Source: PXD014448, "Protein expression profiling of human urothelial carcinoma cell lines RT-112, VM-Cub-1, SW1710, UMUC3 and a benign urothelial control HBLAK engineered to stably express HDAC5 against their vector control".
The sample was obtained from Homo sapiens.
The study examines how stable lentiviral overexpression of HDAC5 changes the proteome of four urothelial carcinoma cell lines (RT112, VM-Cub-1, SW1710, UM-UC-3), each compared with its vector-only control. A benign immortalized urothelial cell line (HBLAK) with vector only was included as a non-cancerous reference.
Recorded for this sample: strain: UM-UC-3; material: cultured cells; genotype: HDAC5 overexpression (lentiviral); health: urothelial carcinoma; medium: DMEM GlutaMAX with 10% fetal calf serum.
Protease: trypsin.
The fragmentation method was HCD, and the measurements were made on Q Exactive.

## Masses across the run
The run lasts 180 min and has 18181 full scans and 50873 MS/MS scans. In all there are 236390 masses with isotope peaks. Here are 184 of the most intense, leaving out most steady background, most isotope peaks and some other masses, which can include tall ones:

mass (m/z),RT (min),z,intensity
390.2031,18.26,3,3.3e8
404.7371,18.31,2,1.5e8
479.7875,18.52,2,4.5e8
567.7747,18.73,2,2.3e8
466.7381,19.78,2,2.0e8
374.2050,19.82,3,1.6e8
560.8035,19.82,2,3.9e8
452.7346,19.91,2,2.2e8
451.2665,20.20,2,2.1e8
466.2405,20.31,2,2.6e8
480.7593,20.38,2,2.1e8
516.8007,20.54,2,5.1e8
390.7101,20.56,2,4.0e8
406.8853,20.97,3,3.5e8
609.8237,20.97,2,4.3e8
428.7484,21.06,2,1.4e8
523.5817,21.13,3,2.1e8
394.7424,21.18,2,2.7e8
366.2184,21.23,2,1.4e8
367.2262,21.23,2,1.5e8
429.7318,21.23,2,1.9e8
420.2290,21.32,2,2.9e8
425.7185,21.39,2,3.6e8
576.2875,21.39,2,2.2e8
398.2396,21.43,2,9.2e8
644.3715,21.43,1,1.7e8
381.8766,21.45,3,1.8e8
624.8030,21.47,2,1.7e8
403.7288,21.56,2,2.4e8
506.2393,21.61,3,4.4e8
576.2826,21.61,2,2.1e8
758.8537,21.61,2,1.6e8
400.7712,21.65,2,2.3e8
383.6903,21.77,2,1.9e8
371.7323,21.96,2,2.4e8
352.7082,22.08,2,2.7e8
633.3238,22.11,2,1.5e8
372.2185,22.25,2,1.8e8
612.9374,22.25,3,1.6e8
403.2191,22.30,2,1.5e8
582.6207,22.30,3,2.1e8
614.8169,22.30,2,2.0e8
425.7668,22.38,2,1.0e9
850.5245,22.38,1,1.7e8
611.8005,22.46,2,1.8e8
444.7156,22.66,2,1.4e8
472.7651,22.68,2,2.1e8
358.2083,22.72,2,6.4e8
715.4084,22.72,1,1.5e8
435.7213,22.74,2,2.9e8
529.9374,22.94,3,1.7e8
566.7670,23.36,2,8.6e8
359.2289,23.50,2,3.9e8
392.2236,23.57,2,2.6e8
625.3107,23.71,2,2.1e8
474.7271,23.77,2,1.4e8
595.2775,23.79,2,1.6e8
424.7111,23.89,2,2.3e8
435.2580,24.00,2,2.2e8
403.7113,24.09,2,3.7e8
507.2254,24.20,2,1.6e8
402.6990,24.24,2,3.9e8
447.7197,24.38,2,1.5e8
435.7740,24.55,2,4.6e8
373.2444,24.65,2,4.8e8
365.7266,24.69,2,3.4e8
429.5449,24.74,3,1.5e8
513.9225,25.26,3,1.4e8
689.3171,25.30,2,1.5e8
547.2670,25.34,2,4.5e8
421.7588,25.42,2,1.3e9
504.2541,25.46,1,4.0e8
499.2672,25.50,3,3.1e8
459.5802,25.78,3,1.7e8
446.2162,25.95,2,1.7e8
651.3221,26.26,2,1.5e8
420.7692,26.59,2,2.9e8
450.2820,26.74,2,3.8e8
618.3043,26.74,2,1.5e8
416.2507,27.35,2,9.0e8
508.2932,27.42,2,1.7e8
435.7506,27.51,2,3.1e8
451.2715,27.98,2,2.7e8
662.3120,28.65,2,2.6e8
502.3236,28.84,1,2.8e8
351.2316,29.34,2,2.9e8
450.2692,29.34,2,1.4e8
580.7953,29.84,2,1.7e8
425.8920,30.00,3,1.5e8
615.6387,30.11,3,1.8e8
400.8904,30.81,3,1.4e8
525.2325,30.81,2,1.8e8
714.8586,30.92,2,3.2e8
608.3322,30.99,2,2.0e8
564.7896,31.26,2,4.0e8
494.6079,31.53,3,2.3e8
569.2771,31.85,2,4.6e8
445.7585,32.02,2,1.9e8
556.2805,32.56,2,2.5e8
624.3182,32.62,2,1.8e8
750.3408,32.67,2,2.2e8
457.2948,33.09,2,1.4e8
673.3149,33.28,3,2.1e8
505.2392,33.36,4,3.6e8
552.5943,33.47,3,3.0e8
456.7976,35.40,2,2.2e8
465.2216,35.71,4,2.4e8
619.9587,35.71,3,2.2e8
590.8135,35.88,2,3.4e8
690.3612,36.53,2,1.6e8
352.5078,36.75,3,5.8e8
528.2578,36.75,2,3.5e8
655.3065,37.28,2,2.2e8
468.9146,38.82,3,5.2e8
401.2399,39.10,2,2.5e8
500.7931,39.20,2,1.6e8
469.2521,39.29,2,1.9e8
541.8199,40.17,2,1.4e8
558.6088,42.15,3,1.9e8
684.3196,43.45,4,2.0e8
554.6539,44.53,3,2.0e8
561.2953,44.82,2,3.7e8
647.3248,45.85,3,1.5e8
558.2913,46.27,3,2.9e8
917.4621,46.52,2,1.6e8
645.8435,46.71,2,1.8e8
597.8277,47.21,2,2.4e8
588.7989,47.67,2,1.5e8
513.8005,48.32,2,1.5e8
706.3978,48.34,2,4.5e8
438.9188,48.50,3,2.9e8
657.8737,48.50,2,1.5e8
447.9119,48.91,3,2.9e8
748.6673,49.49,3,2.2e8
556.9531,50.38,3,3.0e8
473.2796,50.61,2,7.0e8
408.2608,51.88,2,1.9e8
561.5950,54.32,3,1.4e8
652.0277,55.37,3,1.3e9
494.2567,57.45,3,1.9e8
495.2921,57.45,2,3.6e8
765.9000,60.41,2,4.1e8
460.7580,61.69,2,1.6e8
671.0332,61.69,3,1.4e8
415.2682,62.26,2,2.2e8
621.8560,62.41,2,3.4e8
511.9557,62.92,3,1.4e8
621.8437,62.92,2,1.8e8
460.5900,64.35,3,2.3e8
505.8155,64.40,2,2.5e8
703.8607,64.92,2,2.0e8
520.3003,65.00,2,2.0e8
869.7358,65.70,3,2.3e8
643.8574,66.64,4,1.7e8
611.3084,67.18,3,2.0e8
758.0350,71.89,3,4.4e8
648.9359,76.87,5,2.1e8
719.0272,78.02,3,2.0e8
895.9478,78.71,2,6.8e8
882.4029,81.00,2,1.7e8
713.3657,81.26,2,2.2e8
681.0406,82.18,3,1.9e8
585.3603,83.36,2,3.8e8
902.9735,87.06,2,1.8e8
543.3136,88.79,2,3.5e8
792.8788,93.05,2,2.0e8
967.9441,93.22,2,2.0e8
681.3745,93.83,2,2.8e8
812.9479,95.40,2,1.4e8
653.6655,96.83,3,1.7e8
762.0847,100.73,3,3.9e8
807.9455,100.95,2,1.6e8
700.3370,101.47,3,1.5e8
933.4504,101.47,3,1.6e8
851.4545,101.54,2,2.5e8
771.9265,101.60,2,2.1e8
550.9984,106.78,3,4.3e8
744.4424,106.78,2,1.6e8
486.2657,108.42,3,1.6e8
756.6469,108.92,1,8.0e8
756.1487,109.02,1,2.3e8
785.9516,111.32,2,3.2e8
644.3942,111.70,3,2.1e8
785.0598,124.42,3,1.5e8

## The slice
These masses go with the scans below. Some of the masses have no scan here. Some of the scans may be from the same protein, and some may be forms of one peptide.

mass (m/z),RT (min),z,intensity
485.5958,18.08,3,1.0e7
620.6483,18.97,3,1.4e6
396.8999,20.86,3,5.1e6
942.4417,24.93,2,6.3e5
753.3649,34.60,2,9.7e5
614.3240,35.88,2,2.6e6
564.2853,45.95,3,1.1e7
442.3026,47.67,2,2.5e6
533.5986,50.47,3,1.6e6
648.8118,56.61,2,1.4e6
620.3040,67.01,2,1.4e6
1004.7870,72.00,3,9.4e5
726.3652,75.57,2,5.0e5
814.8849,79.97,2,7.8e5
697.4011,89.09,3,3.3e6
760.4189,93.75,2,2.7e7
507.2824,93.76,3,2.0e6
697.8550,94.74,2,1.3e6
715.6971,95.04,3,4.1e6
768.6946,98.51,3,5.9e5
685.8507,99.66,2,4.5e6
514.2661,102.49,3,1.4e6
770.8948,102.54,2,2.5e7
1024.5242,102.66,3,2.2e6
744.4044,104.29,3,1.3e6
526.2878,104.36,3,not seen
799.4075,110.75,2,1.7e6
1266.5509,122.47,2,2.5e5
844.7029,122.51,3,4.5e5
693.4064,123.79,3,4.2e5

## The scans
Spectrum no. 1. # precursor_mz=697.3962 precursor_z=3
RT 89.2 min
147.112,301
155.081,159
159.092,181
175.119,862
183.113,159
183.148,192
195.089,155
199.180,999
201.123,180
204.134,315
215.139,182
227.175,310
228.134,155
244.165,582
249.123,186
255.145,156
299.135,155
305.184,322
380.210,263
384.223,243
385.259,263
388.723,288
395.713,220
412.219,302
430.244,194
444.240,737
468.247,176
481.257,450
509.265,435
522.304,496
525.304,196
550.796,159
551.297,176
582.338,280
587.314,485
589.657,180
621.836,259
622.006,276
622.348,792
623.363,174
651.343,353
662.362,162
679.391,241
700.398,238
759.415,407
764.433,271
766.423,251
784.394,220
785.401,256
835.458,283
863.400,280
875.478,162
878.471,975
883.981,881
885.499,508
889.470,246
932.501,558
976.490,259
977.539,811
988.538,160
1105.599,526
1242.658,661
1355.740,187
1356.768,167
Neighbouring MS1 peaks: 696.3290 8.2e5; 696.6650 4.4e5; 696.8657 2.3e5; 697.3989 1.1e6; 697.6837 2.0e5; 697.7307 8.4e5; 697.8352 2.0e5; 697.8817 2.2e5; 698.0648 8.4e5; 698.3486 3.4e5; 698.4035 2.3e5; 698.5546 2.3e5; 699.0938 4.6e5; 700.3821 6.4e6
Likeliest peptide: IIPPGSGIIHQVNLEYLAR
Confidence: 99%
Marked peaks:
y1+	175.119
y4+	522.304
y5+	651.343
y6+	764.433
y7+	878.471
y8+	977.539
y9+	1105.599
y10+	1242.658
y10++	621.836
y11+	1355.740
y15++	835.458
y16++	883.981
y16+++	589.657
y17++	932.501
y17+++	622.006
b2+	227.175
a2+	199.180
int PG	155.081
int QV	228.134
int PGSG	299.135
int PGSGI	412.219
int PGSGII	525.304

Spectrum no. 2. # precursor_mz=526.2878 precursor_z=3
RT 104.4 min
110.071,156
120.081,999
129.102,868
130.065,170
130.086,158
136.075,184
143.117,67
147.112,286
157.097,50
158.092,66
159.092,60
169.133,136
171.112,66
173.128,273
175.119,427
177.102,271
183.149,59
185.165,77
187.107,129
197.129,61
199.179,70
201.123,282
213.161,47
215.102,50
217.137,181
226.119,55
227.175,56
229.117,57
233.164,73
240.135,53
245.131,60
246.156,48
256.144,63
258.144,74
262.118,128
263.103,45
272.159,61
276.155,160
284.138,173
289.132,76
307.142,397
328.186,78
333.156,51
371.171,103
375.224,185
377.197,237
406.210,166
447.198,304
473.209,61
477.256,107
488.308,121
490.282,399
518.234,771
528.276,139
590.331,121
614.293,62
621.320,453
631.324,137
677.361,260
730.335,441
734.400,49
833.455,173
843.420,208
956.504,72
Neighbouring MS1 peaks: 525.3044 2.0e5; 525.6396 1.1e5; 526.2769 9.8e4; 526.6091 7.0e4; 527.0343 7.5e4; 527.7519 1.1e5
Likeliest peptide: [+57.0215]-FGANAILGVSLAVC[+57.0215]K
Confidence: 75%
Marked peaks:
y1+	147.112
y2+	307.142
y3+	406.210
y5+	590.331
y6+	677.361
y8+	833.455
b2+	262.118
b3+	333.156
b4+	447.198
b5+	518.234
b6+	631.324
y1-H2O+	129.102
y1-NH3+	130.086
y2-H2O+	289.132
b6-NH3+	614.293
a1+	177.102
int SLA	272.159
immonium F	120.081

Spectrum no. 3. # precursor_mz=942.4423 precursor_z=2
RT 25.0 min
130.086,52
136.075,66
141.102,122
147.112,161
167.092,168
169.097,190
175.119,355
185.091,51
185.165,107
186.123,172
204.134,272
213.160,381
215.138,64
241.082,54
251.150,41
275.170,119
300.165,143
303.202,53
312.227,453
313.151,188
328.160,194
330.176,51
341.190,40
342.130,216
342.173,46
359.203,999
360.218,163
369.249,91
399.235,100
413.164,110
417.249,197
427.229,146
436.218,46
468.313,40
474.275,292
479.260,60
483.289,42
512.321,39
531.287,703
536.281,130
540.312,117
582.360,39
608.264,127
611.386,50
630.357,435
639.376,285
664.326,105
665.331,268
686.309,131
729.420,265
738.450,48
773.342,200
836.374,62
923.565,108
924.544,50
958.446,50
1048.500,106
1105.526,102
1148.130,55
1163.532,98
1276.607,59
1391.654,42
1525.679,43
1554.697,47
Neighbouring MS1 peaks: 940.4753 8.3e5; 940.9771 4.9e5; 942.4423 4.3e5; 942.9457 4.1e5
Likeliest peptide: [+57.0215]-SGKYDLDFKSPDDPSR
Confidence: 45%
Runners-up: SGK[+57.0215]YDLDFKSPDDPSR [20%]
Same sequence; the site is what is uncertain.
Marked peaks, assuming the first:
y1+	175.119
y3+	359.203
y6+	686.309
y7+	773.342
y9+	1048.500
y10+	1163.532
y11+	1276.607
y12+	1391.654
y13+	1554.697
b3+	330.176
b5+	608.264
b7+	836.374
b13+	1525.679
y3-H2O+	341.190
y3-NH3+	342.173
b3-NH3+	313.151
immonium Y	136.075

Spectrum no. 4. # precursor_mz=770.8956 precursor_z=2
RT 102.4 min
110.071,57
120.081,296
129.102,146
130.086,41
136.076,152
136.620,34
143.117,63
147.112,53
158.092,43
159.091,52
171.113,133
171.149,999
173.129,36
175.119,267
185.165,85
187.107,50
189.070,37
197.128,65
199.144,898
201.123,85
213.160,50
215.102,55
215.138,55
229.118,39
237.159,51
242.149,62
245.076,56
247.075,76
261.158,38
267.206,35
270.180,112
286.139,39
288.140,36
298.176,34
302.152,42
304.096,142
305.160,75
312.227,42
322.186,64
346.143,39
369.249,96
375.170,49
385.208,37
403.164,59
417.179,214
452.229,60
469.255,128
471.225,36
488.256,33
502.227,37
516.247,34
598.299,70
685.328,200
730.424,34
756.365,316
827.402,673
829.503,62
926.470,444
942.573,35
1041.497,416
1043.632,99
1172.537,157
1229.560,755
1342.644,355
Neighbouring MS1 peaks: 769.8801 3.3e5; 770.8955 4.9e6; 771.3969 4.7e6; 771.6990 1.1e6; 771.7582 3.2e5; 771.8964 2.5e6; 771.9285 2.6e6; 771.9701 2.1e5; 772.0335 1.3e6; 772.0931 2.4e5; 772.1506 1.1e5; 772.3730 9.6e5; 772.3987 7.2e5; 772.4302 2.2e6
Likeliest peptide: VVIGMDVAASEFFR
Confidence: 99%
Marked peaks:
y1+	175.119
y2+	322.186
y3+	469.255
y4+	598.299
y5+	685.328
y6+	756.365
y7+	827.402
y8+	926.470
y9+	1041.497
y10+	1172.537
y11+	1229.560
y12+	1342.644
b2+	199.144
b3+	312.227
b4+	369.249
y1-NH3+	158.092
y2-NH3+	305.160
y3-NH3+	452.229
a2+	171.149
int IG-CO	143.117
int IG	171.113
int VI-CO	185.165
int DV-CO	187.107
int GM	189.070
int VI	213.160
int DV	215.102
int VAA	242.149
int MD	247.075
int VIG	270.180
int DVA	286.139
int IGM	302.152
int GMD	304.096
int MDV	346.143
int GMDV	403.164
int IGMD	417.179
immonium F	120.081

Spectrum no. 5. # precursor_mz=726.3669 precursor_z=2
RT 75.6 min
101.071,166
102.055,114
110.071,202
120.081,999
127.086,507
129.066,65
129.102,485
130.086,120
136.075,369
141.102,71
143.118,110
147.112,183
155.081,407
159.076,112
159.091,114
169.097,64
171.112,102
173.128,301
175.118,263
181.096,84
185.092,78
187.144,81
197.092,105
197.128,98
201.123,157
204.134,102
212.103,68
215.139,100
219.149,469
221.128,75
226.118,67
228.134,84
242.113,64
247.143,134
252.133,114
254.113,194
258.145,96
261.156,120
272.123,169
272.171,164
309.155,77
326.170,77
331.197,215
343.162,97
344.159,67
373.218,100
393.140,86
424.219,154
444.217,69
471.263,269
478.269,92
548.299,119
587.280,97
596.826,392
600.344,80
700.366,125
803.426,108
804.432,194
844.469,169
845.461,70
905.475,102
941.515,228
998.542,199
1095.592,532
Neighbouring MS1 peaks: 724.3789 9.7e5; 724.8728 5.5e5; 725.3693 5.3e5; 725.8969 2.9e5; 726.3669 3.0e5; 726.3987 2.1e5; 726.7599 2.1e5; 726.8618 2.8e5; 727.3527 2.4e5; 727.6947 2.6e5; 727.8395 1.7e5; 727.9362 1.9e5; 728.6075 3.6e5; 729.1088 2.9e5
Likeliest peptide: FVNDYILYYGGK
Confidence: 99%
Marked peaks:
y1+	147.112
y2+	204.134
y3+	261.156
y4+	424.219
y5+	587.280
y6+	700.366
b2+	247.143
y1-H2O+	129.102
y1-NH3+	130.086
b3-NH3+	344.159
a2+	219.149
int NDY	393.140
immonium F	120.081
immonium Y	136.075
Likely co-fragmented peptide: SLGPPGPPFNITPR, 2+, precursor 725.40. Ions: y1+ 175.118, b2+ 201.123, b3+ 258.145, y2+ 272.171, y3+ 373.218, y5+ 600.344, y7+ 844.469, y8+ 941.515, y9+ 998.542, y10+ 1095.592

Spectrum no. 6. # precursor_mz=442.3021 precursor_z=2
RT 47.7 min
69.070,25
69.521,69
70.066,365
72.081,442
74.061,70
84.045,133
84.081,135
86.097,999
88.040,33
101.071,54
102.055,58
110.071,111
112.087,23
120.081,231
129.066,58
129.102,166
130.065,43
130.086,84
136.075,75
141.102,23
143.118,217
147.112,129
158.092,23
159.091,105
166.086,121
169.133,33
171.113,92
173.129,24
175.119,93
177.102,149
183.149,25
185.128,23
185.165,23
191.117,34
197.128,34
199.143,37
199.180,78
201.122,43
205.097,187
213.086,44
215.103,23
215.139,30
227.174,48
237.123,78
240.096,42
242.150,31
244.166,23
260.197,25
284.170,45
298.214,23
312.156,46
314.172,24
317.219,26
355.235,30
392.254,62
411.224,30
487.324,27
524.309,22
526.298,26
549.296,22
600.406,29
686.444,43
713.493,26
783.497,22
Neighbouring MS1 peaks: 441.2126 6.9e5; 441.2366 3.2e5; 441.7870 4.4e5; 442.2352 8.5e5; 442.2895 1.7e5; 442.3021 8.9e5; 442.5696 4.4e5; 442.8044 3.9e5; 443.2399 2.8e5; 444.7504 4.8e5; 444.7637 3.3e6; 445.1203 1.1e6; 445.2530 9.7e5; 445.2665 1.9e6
Likeliest peptide: AVLLAVAVK
Confidence: 95%
Marked peaks:
y1+	147.112
y3+	317.219
y5+	487.324
y5++	244.166
y6+	600.406
y7+	713.493
b2+	171.113
y1-H2O+	129.102
y1-NH3+	130.086
a2+	143.118
int AVA	242.150
int LLA	298.214
int LAVA	355.235
immonium V	72.081
immonium K-NH3	84.081
immonium L/I	86.097
Likely co-fragmented peptide: VPDVVLIK, 2+, precursor 441.79. Ions: b2+ 197.128, y2+ 260.197, b3+ 312.156, b4+ 411.224, y6+ 686.444, y7+ 783.497

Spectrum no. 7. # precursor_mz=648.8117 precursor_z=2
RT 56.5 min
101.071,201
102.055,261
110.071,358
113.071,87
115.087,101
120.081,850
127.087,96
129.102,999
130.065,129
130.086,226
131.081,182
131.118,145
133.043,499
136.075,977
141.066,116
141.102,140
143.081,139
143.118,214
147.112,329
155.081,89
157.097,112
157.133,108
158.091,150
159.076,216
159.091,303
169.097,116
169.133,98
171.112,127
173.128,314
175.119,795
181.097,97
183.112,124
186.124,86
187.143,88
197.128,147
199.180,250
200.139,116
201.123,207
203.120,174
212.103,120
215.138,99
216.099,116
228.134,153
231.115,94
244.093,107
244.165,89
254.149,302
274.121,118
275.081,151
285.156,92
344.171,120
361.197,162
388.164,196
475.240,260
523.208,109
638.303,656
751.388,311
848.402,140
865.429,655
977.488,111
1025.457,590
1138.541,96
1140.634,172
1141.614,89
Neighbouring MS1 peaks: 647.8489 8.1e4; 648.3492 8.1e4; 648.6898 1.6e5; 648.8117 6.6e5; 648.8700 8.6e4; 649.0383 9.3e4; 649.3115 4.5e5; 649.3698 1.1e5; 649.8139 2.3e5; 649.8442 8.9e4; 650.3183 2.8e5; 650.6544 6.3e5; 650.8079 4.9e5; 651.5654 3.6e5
Likeliest peptide: ASLC[+57.0215]NLYNWR
Confidence: 99%
Marked peaks:
y1+	175.119
y2+	361.197
y3+	475.240
y4+	638.303
y5+	751.388
y6+	865.429
y7+	1025.457
y8+	1138.541
b2+	159.076
y1-NH3+	158.091
y2-NH3+	344.171
y6-NH3+	848.402
b2-H2O+	141.066
b3-H2O+	254.149
a2+	131.081
a3+	244.165
int SL-CO	173.128
int SL-H2O	183.112
int NL-CO	200.139
int SL	201.123
int NL	228.134
int LC[+57.0215]	274.121
int C[+57.0215]N	275.081
int LC[+57.0215]N	388.164
immonium C(cam)	133.043
immonium Y	136.075
immonium W	159.091

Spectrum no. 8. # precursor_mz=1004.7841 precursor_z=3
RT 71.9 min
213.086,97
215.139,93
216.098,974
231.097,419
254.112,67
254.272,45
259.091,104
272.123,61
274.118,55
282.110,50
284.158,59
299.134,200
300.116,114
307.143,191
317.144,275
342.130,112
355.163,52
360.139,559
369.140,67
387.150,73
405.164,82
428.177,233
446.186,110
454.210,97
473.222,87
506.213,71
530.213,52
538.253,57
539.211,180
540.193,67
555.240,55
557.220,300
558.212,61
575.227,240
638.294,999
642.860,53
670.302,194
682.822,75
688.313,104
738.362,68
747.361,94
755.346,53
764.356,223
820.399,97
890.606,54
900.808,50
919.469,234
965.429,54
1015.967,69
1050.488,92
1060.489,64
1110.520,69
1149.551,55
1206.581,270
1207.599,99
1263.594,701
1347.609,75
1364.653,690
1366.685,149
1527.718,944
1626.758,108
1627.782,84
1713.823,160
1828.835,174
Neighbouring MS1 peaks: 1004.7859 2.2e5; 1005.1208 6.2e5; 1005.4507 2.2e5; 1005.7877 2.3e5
Likeliest peptide: no peptide assigned

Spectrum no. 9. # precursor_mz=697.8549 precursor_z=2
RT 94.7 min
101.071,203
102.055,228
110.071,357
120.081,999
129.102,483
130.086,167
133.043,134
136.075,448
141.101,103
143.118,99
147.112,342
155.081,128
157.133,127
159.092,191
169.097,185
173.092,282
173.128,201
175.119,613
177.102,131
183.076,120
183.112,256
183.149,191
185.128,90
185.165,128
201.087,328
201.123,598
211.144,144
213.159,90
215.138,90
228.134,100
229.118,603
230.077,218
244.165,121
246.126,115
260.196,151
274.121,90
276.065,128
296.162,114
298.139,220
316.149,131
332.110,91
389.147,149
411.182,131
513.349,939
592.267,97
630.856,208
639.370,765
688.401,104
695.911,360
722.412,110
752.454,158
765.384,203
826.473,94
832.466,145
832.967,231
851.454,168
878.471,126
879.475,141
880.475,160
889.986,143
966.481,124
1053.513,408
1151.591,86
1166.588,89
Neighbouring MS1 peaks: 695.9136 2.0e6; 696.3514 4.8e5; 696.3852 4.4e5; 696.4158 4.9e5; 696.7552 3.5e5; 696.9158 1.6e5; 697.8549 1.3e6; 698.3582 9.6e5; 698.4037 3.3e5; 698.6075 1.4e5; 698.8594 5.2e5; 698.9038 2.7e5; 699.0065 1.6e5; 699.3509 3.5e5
Likeliest peptide: LDISDEFSEVIK
Confidence: 99%
Marked peaks:
y1+	147.112
y2+	260.196
y6+	722.412
y7+	851.454
y8+	966.481
y9+	1053.513
y10+	1166.588
b2+	229.118
y1-H2O+	129.102
y1-NH3+	130.086
a2+	201.123
int DIS-H2O	298.139
int DIS	316.149
int SDE	332.110
immonium E	102.055
immonium F	120.081

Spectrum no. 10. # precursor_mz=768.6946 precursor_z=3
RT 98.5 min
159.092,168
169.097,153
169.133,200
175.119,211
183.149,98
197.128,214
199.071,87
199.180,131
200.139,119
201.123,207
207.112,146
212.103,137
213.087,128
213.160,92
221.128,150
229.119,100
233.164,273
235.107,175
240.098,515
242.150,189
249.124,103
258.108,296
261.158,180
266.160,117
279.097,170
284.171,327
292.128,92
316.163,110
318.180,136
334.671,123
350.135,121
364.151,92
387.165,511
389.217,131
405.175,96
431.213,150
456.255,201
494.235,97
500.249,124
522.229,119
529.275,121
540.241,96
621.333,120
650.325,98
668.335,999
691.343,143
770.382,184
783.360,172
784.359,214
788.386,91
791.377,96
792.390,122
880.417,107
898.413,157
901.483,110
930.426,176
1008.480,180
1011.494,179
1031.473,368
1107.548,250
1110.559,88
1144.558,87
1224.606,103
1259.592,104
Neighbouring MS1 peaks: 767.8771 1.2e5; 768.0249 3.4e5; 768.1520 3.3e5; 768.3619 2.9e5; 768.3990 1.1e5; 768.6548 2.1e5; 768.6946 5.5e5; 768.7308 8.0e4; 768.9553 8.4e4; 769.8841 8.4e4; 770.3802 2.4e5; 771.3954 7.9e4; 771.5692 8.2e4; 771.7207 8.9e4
Likeliest peptide: EQFLQYVHDITFDPDTAHK
Confidence: 90%
Marked peaks:
y2+	284.171
y4+	456.255
y6+	668.335
y6++	334.671
y7+	783.360
y8+	930.426
y9+	1031.473
y10+	1144.558
y11+	1259.592
b2+	258.108
b3+	405.175
y2-H2O+	266.160
y6-H2O+	650.325
b2-H2O+	240.098
b3-H2O+	387.165
b4-H2O+	500.249
b6-H2O+	791.377
int TFD	364.151
int QFL	389.217
int PDTAH	522.229

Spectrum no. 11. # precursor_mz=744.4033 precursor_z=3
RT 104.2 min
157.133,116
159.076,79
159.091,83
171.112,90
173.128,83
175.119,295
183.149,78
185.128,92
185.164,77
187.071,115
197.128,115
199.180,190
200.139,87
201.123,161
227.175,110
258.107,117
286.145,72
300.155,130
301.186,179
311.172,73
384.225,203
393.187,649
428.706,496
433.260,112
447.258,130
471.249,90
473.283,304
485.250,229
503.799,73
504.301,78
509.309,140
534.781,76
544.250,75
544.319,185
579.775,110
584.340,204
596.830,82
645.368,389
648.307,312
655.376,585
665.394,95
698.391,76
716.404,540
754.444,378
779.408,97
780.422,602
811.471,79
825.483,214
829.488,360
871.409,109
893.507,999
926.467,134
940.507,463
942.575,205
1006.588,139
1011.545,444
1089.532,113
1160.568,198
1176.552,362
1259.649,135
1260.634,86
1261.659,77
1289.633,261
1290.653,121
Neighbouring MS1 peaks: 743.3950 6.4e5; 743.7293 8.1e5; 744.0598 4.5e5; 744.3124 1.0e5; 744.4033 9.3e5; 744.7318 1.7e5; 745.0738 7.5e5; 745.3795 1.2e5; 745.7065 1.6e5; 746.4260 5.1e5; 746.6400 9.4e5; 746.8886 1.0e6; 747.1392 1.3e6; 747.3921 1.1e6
Likeliest peptide: KLDEQQEFSAIILATAGLQR
Confidence: 90%
Marked peaks:
y1+	175.119
y4+	473.283
y5+	544.319
y6+	645.368
y7+	716.404
y8+	829.488
y9+	942.575
b7+	871.409
b10+	1176.552
b11+	1289.633
y7-H2O+	698.391
y8-H2O+	811.471
b9-H2O++	544.250
b10-H2O++	579.775

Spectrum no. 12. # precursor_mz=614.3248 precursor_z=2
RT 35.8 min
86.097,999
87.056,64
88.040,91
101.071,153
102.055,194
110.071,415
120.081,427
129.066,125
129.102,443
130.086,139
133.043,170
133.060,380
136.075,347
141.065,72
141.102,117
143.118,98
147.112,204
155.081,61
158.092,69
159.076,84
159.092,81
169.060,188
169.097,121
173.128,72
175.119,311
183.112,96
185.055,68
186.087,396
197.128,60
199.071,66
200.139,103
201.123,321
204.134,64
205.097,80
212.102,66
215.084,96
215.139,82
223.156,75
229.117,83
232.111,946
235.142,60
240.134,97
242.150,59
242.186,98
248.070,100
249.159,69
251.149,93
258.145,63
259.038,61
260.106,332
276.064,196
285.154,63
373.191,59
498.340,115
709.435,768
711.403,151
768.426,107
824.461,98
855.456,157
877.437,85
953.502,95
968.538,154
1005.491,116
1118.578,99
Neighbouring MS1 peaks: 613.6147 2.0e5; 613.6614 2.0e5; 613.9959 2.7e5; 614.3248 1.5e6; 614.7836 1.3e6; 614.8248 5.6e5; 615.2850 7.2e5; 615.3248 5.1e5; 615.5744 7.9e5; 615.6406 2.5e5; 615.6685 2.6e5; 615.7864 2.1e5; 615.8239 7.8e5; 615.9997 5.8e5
Likeliest peptide: C[+57.0215]VLSGPPQLEK
Confidence: 99%
Marked peaks:
y1+	147.112
y6+	711.403
y7+	768.426
y8+	855.456
y9+	968.538
b2+	260.106
b3+	373.191
y1-H2O+	129.102
y1-NH3+	130.086
y2-H2O+	258.145
a1+	133.043
a2+	232.111
immonium L/I	86.097
immonium Q	101.071
immonium E	102.055
Likely co-fragmented peptide: DC[+57.0215]EDPNPLIR, 2+, precursor 614.78. Ions: y1+ 175.119, b2+ 276.064, y4+ 498.340, y6+ 709.435, y7+ 824.461, y8+ 953.502

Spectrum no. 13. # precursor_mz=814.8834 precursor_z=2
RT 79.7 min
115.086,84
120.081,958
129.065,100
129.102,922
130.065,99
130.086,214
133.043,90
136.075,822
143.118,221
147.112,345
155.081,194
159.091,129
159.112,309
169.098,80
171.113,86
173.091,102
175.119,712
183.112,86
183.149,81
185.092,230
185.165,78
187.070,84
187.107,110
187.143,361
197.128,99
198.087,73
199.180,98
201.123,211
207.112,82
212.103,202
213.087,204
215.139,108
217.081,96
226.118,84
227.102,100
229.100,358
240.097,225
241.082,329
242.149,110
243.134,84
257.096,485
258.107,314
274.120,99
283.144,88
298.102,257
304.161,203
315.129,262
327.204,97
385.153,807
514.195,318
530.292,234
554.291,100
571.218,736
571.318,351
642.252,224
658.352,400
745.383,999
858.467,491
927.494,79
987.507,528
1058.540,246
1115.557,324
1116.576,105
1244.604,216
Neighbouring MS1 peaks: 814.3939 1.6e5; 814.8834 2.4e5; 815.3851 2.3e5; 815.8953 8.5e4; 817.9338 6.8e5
Likeliest peptide: C[+39.9949]LQEGAEISSPAVER
Confidence: 75%
Marked peaks:
y1+	175.119
y2+	304.161
y5+	571.318
y6+	658.352
y7+	745.383
y8+	858.467
y9+	987.507
y10+	1058.540
y11+	1115.557
y12+	1244.604
b2+	257.096
b3+	385.153
b4+	514.195
b5+	571.218
b6+	642.252
y5-NH3+	554.291
a2+	229.100
int GA	129.065
int AV-CO	143.118
int PA	169.098
int AV	171.113
int IS-H2O	183.112
int SP	185.092
int EG	187.070
int IS	201.123
int EI-CO	215.139
int QE-H2O	240.097
int LQ	242.149
int EI	243.134
int QE	258.107
int QEG	315.129

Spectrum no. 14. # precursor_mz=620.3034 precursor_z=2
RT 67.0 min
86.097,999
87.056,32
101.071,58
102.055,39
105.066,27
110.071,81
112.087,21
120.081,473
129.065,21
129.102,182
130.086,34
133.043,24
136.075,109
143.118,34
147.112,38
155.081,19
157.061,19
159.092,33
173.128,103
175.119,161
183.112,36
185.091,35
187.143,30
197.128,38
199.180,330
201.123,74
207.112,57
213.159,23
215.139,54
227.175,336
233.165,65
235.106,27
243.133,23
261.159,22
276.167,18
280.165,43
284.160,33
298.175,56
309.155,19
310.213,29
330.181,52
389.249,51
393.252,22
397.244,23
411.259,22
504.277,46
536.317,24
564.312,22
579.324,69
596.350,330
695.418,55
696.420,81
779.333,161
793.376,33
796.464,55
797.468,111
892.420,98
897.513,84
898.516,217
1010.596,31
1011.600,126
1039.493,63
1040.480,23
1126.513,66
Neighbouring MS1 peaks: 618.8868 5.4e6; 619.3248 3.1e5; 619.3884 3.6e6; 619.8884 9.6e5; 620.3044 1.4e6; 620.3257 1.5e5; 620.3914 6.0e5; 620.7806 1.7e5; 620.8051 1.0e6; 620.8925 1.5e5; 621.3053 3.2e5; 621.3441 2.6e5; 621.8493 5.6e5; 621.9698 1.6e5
Likeliest peptide: ISFLC[+57.0215]DDLTR
Confidence: 99%
Marked peaks:
y1+	175.119
y2+	276.167
y3+	389.249
y4+	504.277
y6+	779.333
y7+	892.420
y8+	1039.493
y9+	1126.513
b2+	201.123
b2-H2O+	183.112
b3-H2O+	330.181
a2+	173.128
int LT-CO	187.143
int LT-H2O	197.128
int SF-CO	207.112
int LT	215.139
int FL-CO	233.165
int SF	235.106
int FL	261.159
immonium L/I	86.097
immonium R-NH3	112.087
immonium F	120.081
immonium C(cam)	133.043

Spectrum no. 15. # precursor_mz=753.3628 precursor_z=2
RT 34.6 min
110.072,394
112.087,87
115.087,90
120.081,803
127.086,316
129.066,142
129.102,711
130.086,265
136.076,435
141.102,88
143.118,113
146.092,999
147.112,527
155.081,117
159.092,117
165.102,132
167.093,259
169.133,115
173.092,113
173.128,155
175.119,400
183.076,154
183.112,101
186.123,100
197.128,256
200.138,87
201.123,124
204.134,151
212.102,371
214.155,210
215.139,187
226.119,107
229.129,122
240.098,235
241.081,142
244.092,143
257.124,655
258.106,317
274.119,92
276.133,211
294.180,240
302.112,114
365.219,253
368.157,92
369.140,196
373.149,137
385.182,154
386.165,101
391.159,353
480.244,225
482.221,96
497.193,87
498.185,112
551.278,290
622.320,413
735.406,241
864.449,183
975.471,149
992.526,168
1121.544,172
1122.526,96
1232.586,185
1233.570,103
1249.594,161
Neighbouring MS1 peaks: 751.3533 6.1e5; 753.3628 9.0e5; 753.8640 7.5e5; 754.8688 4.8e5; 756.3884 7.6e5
Likeliest peptide: [+57.0215]-AQQEQELAADAFK
Confidence: 60%
Marked peaks:
y1+	147.112
y2+	294.180
y3+	365.219
y4+	480.244
y5+	551.278
y6+	622.320
y7+	735.406
y8+	864.449
y10+	1121.544
y11+	1249.594
b1+	129.066
b2+	257.124
b3+	385.182
y1-H2O+	129.102
y1-NH3+	130.086
y9-NH3+	975.471
y11-NH3+	1232.586
b2-NH3+	240.098
b3-NH3+	368.157
b4-NH3+	497.193
a2+	229.129
int AAD	258.106
int QQE	386.165
immonium F	120.081

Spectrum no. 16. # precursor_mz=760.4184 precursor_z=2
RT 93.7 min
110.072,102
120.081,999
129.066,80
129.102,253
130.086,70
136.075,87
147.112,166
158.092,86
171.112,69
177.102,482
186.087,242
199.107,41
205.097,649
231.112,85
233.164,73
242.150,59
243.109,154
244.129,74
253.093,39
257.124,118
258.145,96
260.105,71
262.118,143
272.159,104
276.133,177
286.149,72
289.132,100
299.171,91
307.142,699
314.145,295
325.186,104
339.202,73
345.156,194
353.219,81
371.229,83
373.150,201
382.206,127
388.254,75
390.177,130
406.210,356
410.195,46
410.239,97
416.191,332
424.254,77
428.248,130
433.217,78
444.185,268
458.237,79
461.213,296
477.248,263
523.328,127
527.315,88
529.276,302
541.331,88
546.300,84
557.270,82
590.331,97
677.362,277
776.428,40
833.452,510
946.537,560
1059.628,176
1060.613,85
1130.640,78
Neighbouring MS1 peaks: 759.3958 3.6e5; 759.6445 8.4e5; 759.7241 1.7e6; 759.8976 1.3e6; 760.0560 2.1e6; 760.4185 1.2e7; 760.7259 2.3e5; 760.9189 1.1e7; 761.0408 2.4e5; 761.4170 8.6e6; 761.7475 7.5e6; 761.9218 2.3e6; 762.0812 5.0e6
Likeliest peptide: FGANAILGVSLAVC[+57.0215]K
Confidence: 99%
Marked peaks:
y1+	147.112
y2+	307.142
y3+	406.210
y4+	477.248
y5+	590.331
y6+	677.362
y7+	776.428
y8+	833.452
y9+	946.537
y10+	1059.628
b2+	205.097
b3+	276.133
b4+	390.177
b5+	461.213
y1-H2O+	129.102
y1-NH3+	130.086
y2-H2O+	289.132
b4-NH3+	373.150
b5-NH3+	444.185
b6-NH3+	557.270
a2+	177.102
a5+	433.217
int GA	129.066
int AN-CO	158.092
int LG	171.112
int AN	186.087
int GAN	243.109
int GVS	244.129
int ANA	257.124
int VC[+57.0215]	260.105
int SLA	272.159
int NAI	299.171
int GANA	314.145
int VSLA	371.229
immonium F	120.081

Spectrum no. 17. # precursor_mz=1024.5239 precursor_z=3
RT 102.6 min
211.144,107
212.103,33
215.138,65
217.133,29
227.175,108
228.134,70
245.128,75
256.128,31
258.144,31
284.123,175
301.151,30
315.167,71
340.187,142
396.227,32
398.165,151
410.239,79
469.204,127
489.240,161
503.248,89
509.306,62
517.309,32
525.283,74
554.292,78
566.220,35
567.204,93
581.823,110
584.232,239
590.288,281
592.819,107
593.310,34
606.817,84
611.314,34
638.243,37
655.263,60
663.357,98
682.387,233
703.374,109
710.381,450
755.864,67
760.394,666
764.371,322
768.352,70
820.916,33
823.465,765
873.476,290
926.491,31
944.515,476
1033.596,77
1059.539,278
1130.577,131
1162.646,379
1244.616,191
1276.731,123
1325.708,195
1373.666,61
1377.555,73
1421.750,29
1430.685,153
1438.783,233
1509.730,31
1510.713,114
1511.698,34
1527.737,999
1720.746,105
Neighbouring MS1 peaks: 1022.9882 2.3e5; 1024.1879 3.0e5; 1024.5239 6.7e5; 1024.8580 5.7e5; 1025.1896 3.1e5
Likeliest peptide: no peptide assigned

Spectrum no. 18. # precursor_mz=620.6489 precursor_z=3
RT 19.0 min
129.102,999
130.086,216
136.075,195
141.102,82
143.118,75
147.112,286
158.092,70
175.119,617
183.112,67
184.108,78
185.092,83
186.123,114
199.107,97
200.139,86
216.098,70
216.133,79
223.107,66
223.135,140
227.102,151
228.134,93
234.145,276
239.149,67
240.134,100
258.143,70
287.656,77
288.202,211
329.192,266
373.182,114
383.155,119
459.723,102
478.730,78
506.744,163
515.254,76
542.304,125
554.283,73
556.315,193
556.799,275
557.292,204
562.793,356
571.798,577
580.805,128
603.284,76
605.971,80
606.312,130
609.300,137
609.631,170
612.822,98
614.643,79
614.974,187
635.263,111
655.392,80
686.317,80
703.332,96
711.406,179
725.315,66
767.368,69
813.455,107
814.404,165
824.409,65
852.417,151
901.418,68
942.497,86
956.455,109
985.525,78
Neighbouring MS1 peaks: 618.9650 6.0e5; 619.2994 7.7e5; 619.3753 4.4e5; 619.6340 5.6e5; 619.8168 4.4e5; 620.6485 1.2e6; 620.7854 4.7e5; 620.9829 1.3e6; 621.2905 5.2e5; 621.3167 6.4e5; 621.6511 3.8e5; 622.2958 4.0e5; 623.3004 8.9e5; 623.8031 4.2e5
Likeliest peptide: [+57.0215]-RLQSIGTENTEENRR
Confidence: 35%
Marked peaks:
y1+	175.119
y3++	223.135
y4++	287.656
y7++	459.723
y10++	603.284
y12++	703.332
y13++	767.368
b4+	542.304
b5+	655.392
b7+	813.455
b8+	942.497
y1-NH3+	158.092
y5-NH3+	686.317
y7-NH3+	901.418
parent-H2O+++	614.643
parent-NH3+++	614.974
int SIG-H2O	240.134
int SIG	258.143

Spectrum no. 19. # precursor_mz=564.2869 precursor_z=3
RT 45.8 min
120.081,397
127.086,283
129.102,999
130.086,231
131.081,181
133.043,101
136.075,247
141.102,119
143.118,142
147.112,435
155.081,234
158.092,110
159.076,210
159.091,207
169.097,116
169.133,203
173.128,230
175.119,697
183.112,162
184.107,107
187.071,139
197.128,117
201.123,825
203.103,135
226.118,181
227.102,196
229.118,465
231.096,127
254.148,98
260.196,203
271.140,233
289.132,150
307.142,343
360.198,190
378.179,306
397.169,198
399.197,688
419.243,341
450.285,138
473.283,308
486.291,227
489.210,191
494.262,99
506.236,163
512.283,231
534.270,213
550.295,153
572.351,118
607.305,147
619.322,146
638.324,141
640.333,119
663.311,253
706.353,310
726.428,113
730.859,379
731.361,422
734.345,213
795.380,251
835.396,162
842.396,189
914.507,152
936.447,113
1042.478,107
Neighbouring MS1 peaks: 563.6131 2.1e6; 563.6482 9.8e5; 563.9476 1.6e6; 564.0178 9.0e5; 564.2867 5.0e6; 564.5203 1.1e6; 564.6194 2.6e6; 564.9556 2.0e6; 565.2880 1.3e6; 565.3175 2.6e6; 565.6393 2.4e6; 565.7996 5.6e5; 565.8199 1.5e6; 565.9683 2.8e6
Likeliest peptide: [+57.0215]-VNQIGSVTESLQAC[+57.0215]K
Confidence: 55%
Runners-up: [+57.0215]-VNQIGSVTESIQAC[+57.0215]K [20%]
Leucine and isoleucine cannot be told apart here.
Marked peaks, assuming the first:
y1+	147.112
y2+	307.142
y3+	378.179
y4+	506.236
y5+	619.322
y6+	706.353
y7+	835.396
y8+	936.447
b2+	271.140
b3+	399.197
b4+	512.283
y1-NH3+	130.086
y2-H2O+	289.132
y4-NH3+	489.210
b6-H2O+	638.324
a1+	129.102
immonium C(cam)	133.043

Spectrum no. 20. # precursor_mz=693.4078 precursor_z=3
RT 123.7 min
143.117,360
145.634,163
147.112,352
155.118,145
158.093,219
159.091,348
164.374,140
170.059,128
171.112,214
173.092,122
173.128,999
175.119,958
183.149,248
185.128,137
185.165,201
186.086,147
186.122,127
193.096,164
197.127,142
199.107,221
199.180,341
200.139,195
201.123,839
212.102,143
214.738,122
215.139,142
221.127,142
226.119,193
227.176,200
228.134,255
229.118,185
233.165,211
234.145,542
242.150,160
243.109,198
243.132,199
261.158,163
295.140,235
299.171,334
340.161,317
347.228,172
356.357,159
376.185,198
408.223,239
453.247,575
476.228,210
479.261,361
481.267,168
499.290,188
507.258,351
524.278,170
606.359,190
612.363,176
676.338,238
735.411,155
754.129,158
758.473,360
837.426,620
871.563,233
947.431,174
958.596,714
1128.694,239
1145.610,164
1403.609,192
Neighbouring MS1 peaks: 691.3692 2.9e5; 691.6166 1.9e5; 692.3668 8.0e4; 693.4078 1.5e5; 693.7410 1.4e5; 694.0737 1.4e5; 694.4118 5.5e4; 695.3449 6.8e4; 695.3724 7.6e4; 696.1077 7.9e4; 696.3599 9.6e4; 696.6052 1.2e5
Likeliest peptide: [+57.0215]-GPQLAAQNLGISLANLLLSK
Confidence: 70%
Marked peaks:
y1+	147.112
y2+	234.145
y3+	347.228
y7+	758.473
y8+	871.563
y9+	958.596
y11+	1128.694
b2+	212.102
b3+	340.161
b4+	453.247
b5+	524.278
b8+	837.426
b5-NH3+	507.258
int LAN	299.171

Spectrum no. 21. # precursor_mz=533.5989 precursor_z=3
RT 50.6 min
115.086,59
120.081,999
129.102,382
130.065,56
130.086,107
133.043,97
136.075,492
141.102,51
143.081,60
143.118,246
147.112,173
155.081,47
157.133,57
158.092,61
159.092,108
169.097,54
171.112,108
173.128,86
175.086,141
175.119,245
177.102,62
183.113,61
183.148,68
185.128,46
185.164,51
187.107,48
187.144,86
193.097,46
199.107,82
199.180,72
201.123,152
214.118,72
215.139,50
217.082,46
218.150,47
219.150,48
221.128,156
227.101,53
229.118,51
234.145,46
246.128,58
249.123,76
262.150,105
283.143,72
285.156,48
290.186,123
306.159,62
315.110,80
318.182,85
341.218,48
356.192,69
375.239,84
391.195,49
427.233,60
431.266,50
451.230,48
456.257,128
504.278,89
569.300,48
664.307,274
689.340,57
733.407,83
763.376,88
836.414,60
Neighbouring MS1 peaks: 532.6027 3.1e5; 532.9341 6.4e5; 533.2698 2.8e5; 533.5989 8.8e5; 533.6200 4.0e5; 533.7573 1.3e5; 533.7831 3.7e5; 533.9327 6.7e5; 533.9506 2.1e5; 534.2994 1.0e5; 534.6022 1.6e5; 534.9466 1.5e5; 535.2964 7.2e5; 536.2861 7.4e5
Likeliest peptide: KFVPGC[+57.0215]FVC[+57.0215]LESR
Confidence: 99%
Marked peaks:
y1+	175.119
y2+	262.150
y3+	391.195
y4+	504.278
y5+	664.307
y6+	763.376
b3+	375.239
b6+	689.340
b7+	836.414
y1-NH3+	158.092
int PGC[+57.0215]	315.110
immonium F	120.081
immonium C(cam)	133.043

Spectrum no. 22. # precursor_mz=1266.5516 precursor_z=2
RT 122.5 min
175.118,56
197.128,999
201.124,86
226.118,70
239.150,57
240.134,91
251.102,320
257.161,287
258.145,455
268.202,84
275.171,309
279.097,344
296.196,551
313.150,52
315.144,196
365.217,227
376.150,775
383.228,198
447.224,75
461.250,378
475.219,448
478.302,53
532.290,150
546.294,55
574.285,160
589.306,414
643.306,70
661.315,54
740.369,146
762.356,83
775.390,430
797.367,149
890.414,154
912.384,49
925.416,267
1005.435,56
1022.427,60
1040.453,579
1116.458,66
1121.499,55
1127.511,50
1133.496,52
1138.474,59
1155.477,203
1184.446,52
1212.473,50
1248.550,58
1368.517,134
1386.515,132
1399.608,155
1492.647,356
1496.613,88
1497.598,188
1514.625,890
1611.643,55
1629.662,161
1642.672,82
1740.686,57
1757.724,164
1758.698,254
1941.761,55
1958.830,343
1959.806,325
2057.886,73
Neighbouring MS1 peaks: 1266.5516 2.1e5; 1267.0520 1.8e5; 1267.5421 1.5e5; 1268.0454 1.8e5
Likeliest peptide: DYPVVSIEDPFDQDDWGAWQK, carrying a sodium ion in place of a proton (+21.982 Da) at an undetermined site
Confidence: 90%
Marked peaks:
y2+	275.171
y3+	461.250
y4+	532.290
y5+	589.306
y6+	775.390
y7+	890.414
y8+	1005.435
y9+	1133.496
y10+	1248.550
y12+	1492.647
y13+	1629.662
y14+	1758.698
y16+	1958.830
y17+	2057.886
y19++	1127.511
b2+	279.097
b3+	376.150
b4+	475.219
b5+	574.285
b6+	661.315
b9+	1040.453
b12+	1399.608
b14+	1642.672
b15+	1757.724
y2-H2O+	257.161
y2-NH3+	258.145
y9-NH3+	1116.458
y13-H2O+	1611.643
y16-NH3+	1941.761
b6-H2O+	643.306
b9-H2O+	1022.427
b15-NH3+	1740.686
a2+	251.102
a4+	447.224
a5+	546.294
int PV	197.128
int SI	201.124
int PVV	296.196
int WQ	315.144
int PVVS	383.228

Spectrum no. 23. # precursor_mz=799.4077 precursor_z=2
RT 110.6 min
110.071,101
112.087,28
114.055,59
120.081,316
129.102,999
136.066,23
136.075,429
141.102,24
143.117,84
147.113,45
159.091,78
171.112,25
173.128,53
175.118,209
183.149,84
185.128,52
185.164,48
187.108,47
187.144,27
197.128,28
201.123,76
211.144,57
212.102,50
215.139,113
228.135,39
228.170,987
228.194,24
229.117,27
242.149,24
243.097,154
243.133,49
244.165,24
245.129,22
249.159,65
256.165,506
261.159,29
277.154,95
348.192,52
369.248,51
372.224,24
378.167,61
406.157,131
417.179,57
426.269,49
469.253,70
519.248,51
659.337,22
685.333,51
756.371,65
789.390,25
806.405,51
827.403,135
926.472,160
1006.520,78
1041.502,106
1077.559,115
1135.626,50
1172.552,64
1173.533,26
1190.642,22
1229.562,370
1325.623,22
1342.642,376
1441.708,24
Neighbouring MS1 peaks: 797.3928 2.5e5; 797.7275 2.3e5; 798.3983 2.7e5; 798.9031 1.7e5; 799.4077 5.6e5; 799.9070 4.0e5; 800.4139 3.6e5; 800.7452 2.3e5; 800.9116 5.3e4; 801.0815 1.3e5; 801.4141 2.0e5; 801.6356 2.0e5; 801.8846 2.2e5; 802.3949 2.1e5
Against scan 4, this peptide measures about 57.02 Da heavier. Recurring here: scan 4's y5+, y6+, y7+, y8+, y9+, y10+, y11+ and y12+. Moved by the same mass: that scan's b2+ to 256.165, b3+ to 369.248, b4+ to 426.269.
Likeliest peptide: [+57.0215]-VVIGMDVAASEFFR
Confidence: 75%
Marked peaks:
y1+	175.118
y3+	469.253
y5+	685.333
y6+	756.371
y7+	827.403
y8+	926.472
y9+	1041.502
y10+	1172.552
y11+	1229.562
y12+	1342.642
y13+	1441.708
b2+	256.165
b3+	369.248
b4+	426.269
y12-NH3+	1325.623
a1+	129.102
a2+	228.170
int IG-CO	143.117
int IG	171.112
int VAA	242.149
int IGMD	417.179
immonium R-NH3	112.087
immonium F	120.081

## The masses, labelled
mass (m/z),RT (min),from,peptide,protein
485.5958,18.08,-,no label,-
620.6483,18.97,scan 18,[+57.0215]-RLQSIGTENTEENRR (only a guess),"ALDOA, if the peptide is right"
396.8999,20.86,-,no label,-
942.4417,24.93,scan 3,[+57.0215]-SGKYDLDFKSPDDPSR (only a guess),"ENO1, if the peptide is right"
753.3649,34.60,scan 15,[+57.0215]-AQQEQELAADAFK (uncertain),"PRKCSH, if the peptide is right"
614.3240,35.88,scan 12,C[+57.0215]VLSGPPQLEK,ELAC2
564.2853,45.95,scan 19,[+57.0215]-VNQIGSVTESLQAC[+57.0215]K (uncertain),"ENO1 (or a close relative), if the peptide is right"
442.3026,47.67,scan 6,AVLLAVAVK,PSMG3
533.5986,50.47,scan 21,KFVPGC[+57.0215]FVC[+57.0215]LESR,CDCP1
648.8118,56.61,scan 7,ASLC[+57.0215]NLYNWR,AQR
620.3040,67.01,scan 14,ISFLC[+57.0215]DDLTR,CDCP1
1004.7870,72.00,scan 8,no label,-
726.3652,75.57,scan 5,FVNDYILYYGGK,FRA10AC1
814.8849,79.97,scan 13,C[+39.9949]LQEGAEISSPAVER (uncertain),"ELAC2, if the peptide is right"
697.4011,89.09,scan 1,IIPPGSGIIHQVNLEYLAR,ACO1
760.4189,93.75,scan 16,FGANAILGVSLAVC[+57.0215]K,ENO1 (or a close relative)
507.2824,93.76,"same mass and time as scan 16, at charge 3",FGANAILGVSLAVC[+57.0215]K,ENO1 (or a close relative)
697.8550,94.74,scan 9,LDISDEFSEVIK,EHD1 (or a close relative)
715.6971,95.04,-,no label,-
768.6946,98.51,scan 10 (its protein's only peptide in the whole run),EQFLQYVHDITFDPDTAHK,TRIM16L (rests on one peptide)
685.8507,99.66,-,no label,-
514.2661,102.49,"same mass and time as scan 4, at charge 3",VVIGMDVAASEFFR,ENO1
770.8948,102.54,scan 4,VVIGMDVAASEFFR,ENO1
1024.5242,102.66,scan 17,no label,-
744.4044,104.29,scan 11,KLDEQQEFSAIILATAGLQR,HMBS
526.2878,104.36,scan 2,[+57.0215]-FGANAILGVSLAVC[+57.0215]K (uncertain),"ENO1 (or a close relative), if the peptide is right"
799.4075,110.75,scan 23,[+57.0215]-VVIGMDVAASEFFR (uncertain),"ENO1, if the peptide is right"
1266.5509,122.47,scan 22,"DYPVVSIEDPFDQDDWGAWQK and a sodium ion in place of a proton (+21.982 Da), position not fixed by the fragments",ENO1
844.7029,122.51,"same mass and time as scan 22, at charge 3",DYPVVSIEDPFDQDDWGAWQK with a sodium ion in place of a proton (+21.982 Da) (unlocalised),ENO1
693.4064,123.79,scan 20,[+57.0215]-GPQLAAQNLGISLANLLLSK (uncertain),"HMBS, if the peptide is right"

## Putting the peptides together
- Scans 4, 16 and 22: 3 peptides of Alpha-enolase (ENO1, P06733). These scans cover residues 106-120, 240-253 and 286-306 of its 434 residues. 1 of the peptides could also come from a close relative. Scans 2, 3, 19 and 23 may belong here too.
- Scans 14 and 21: 2 peptides of CUB domain-containing protein 1 (CDCP1, Q9H5V8). These scans cover residues 369-381 and 397-406 of its 836 residues.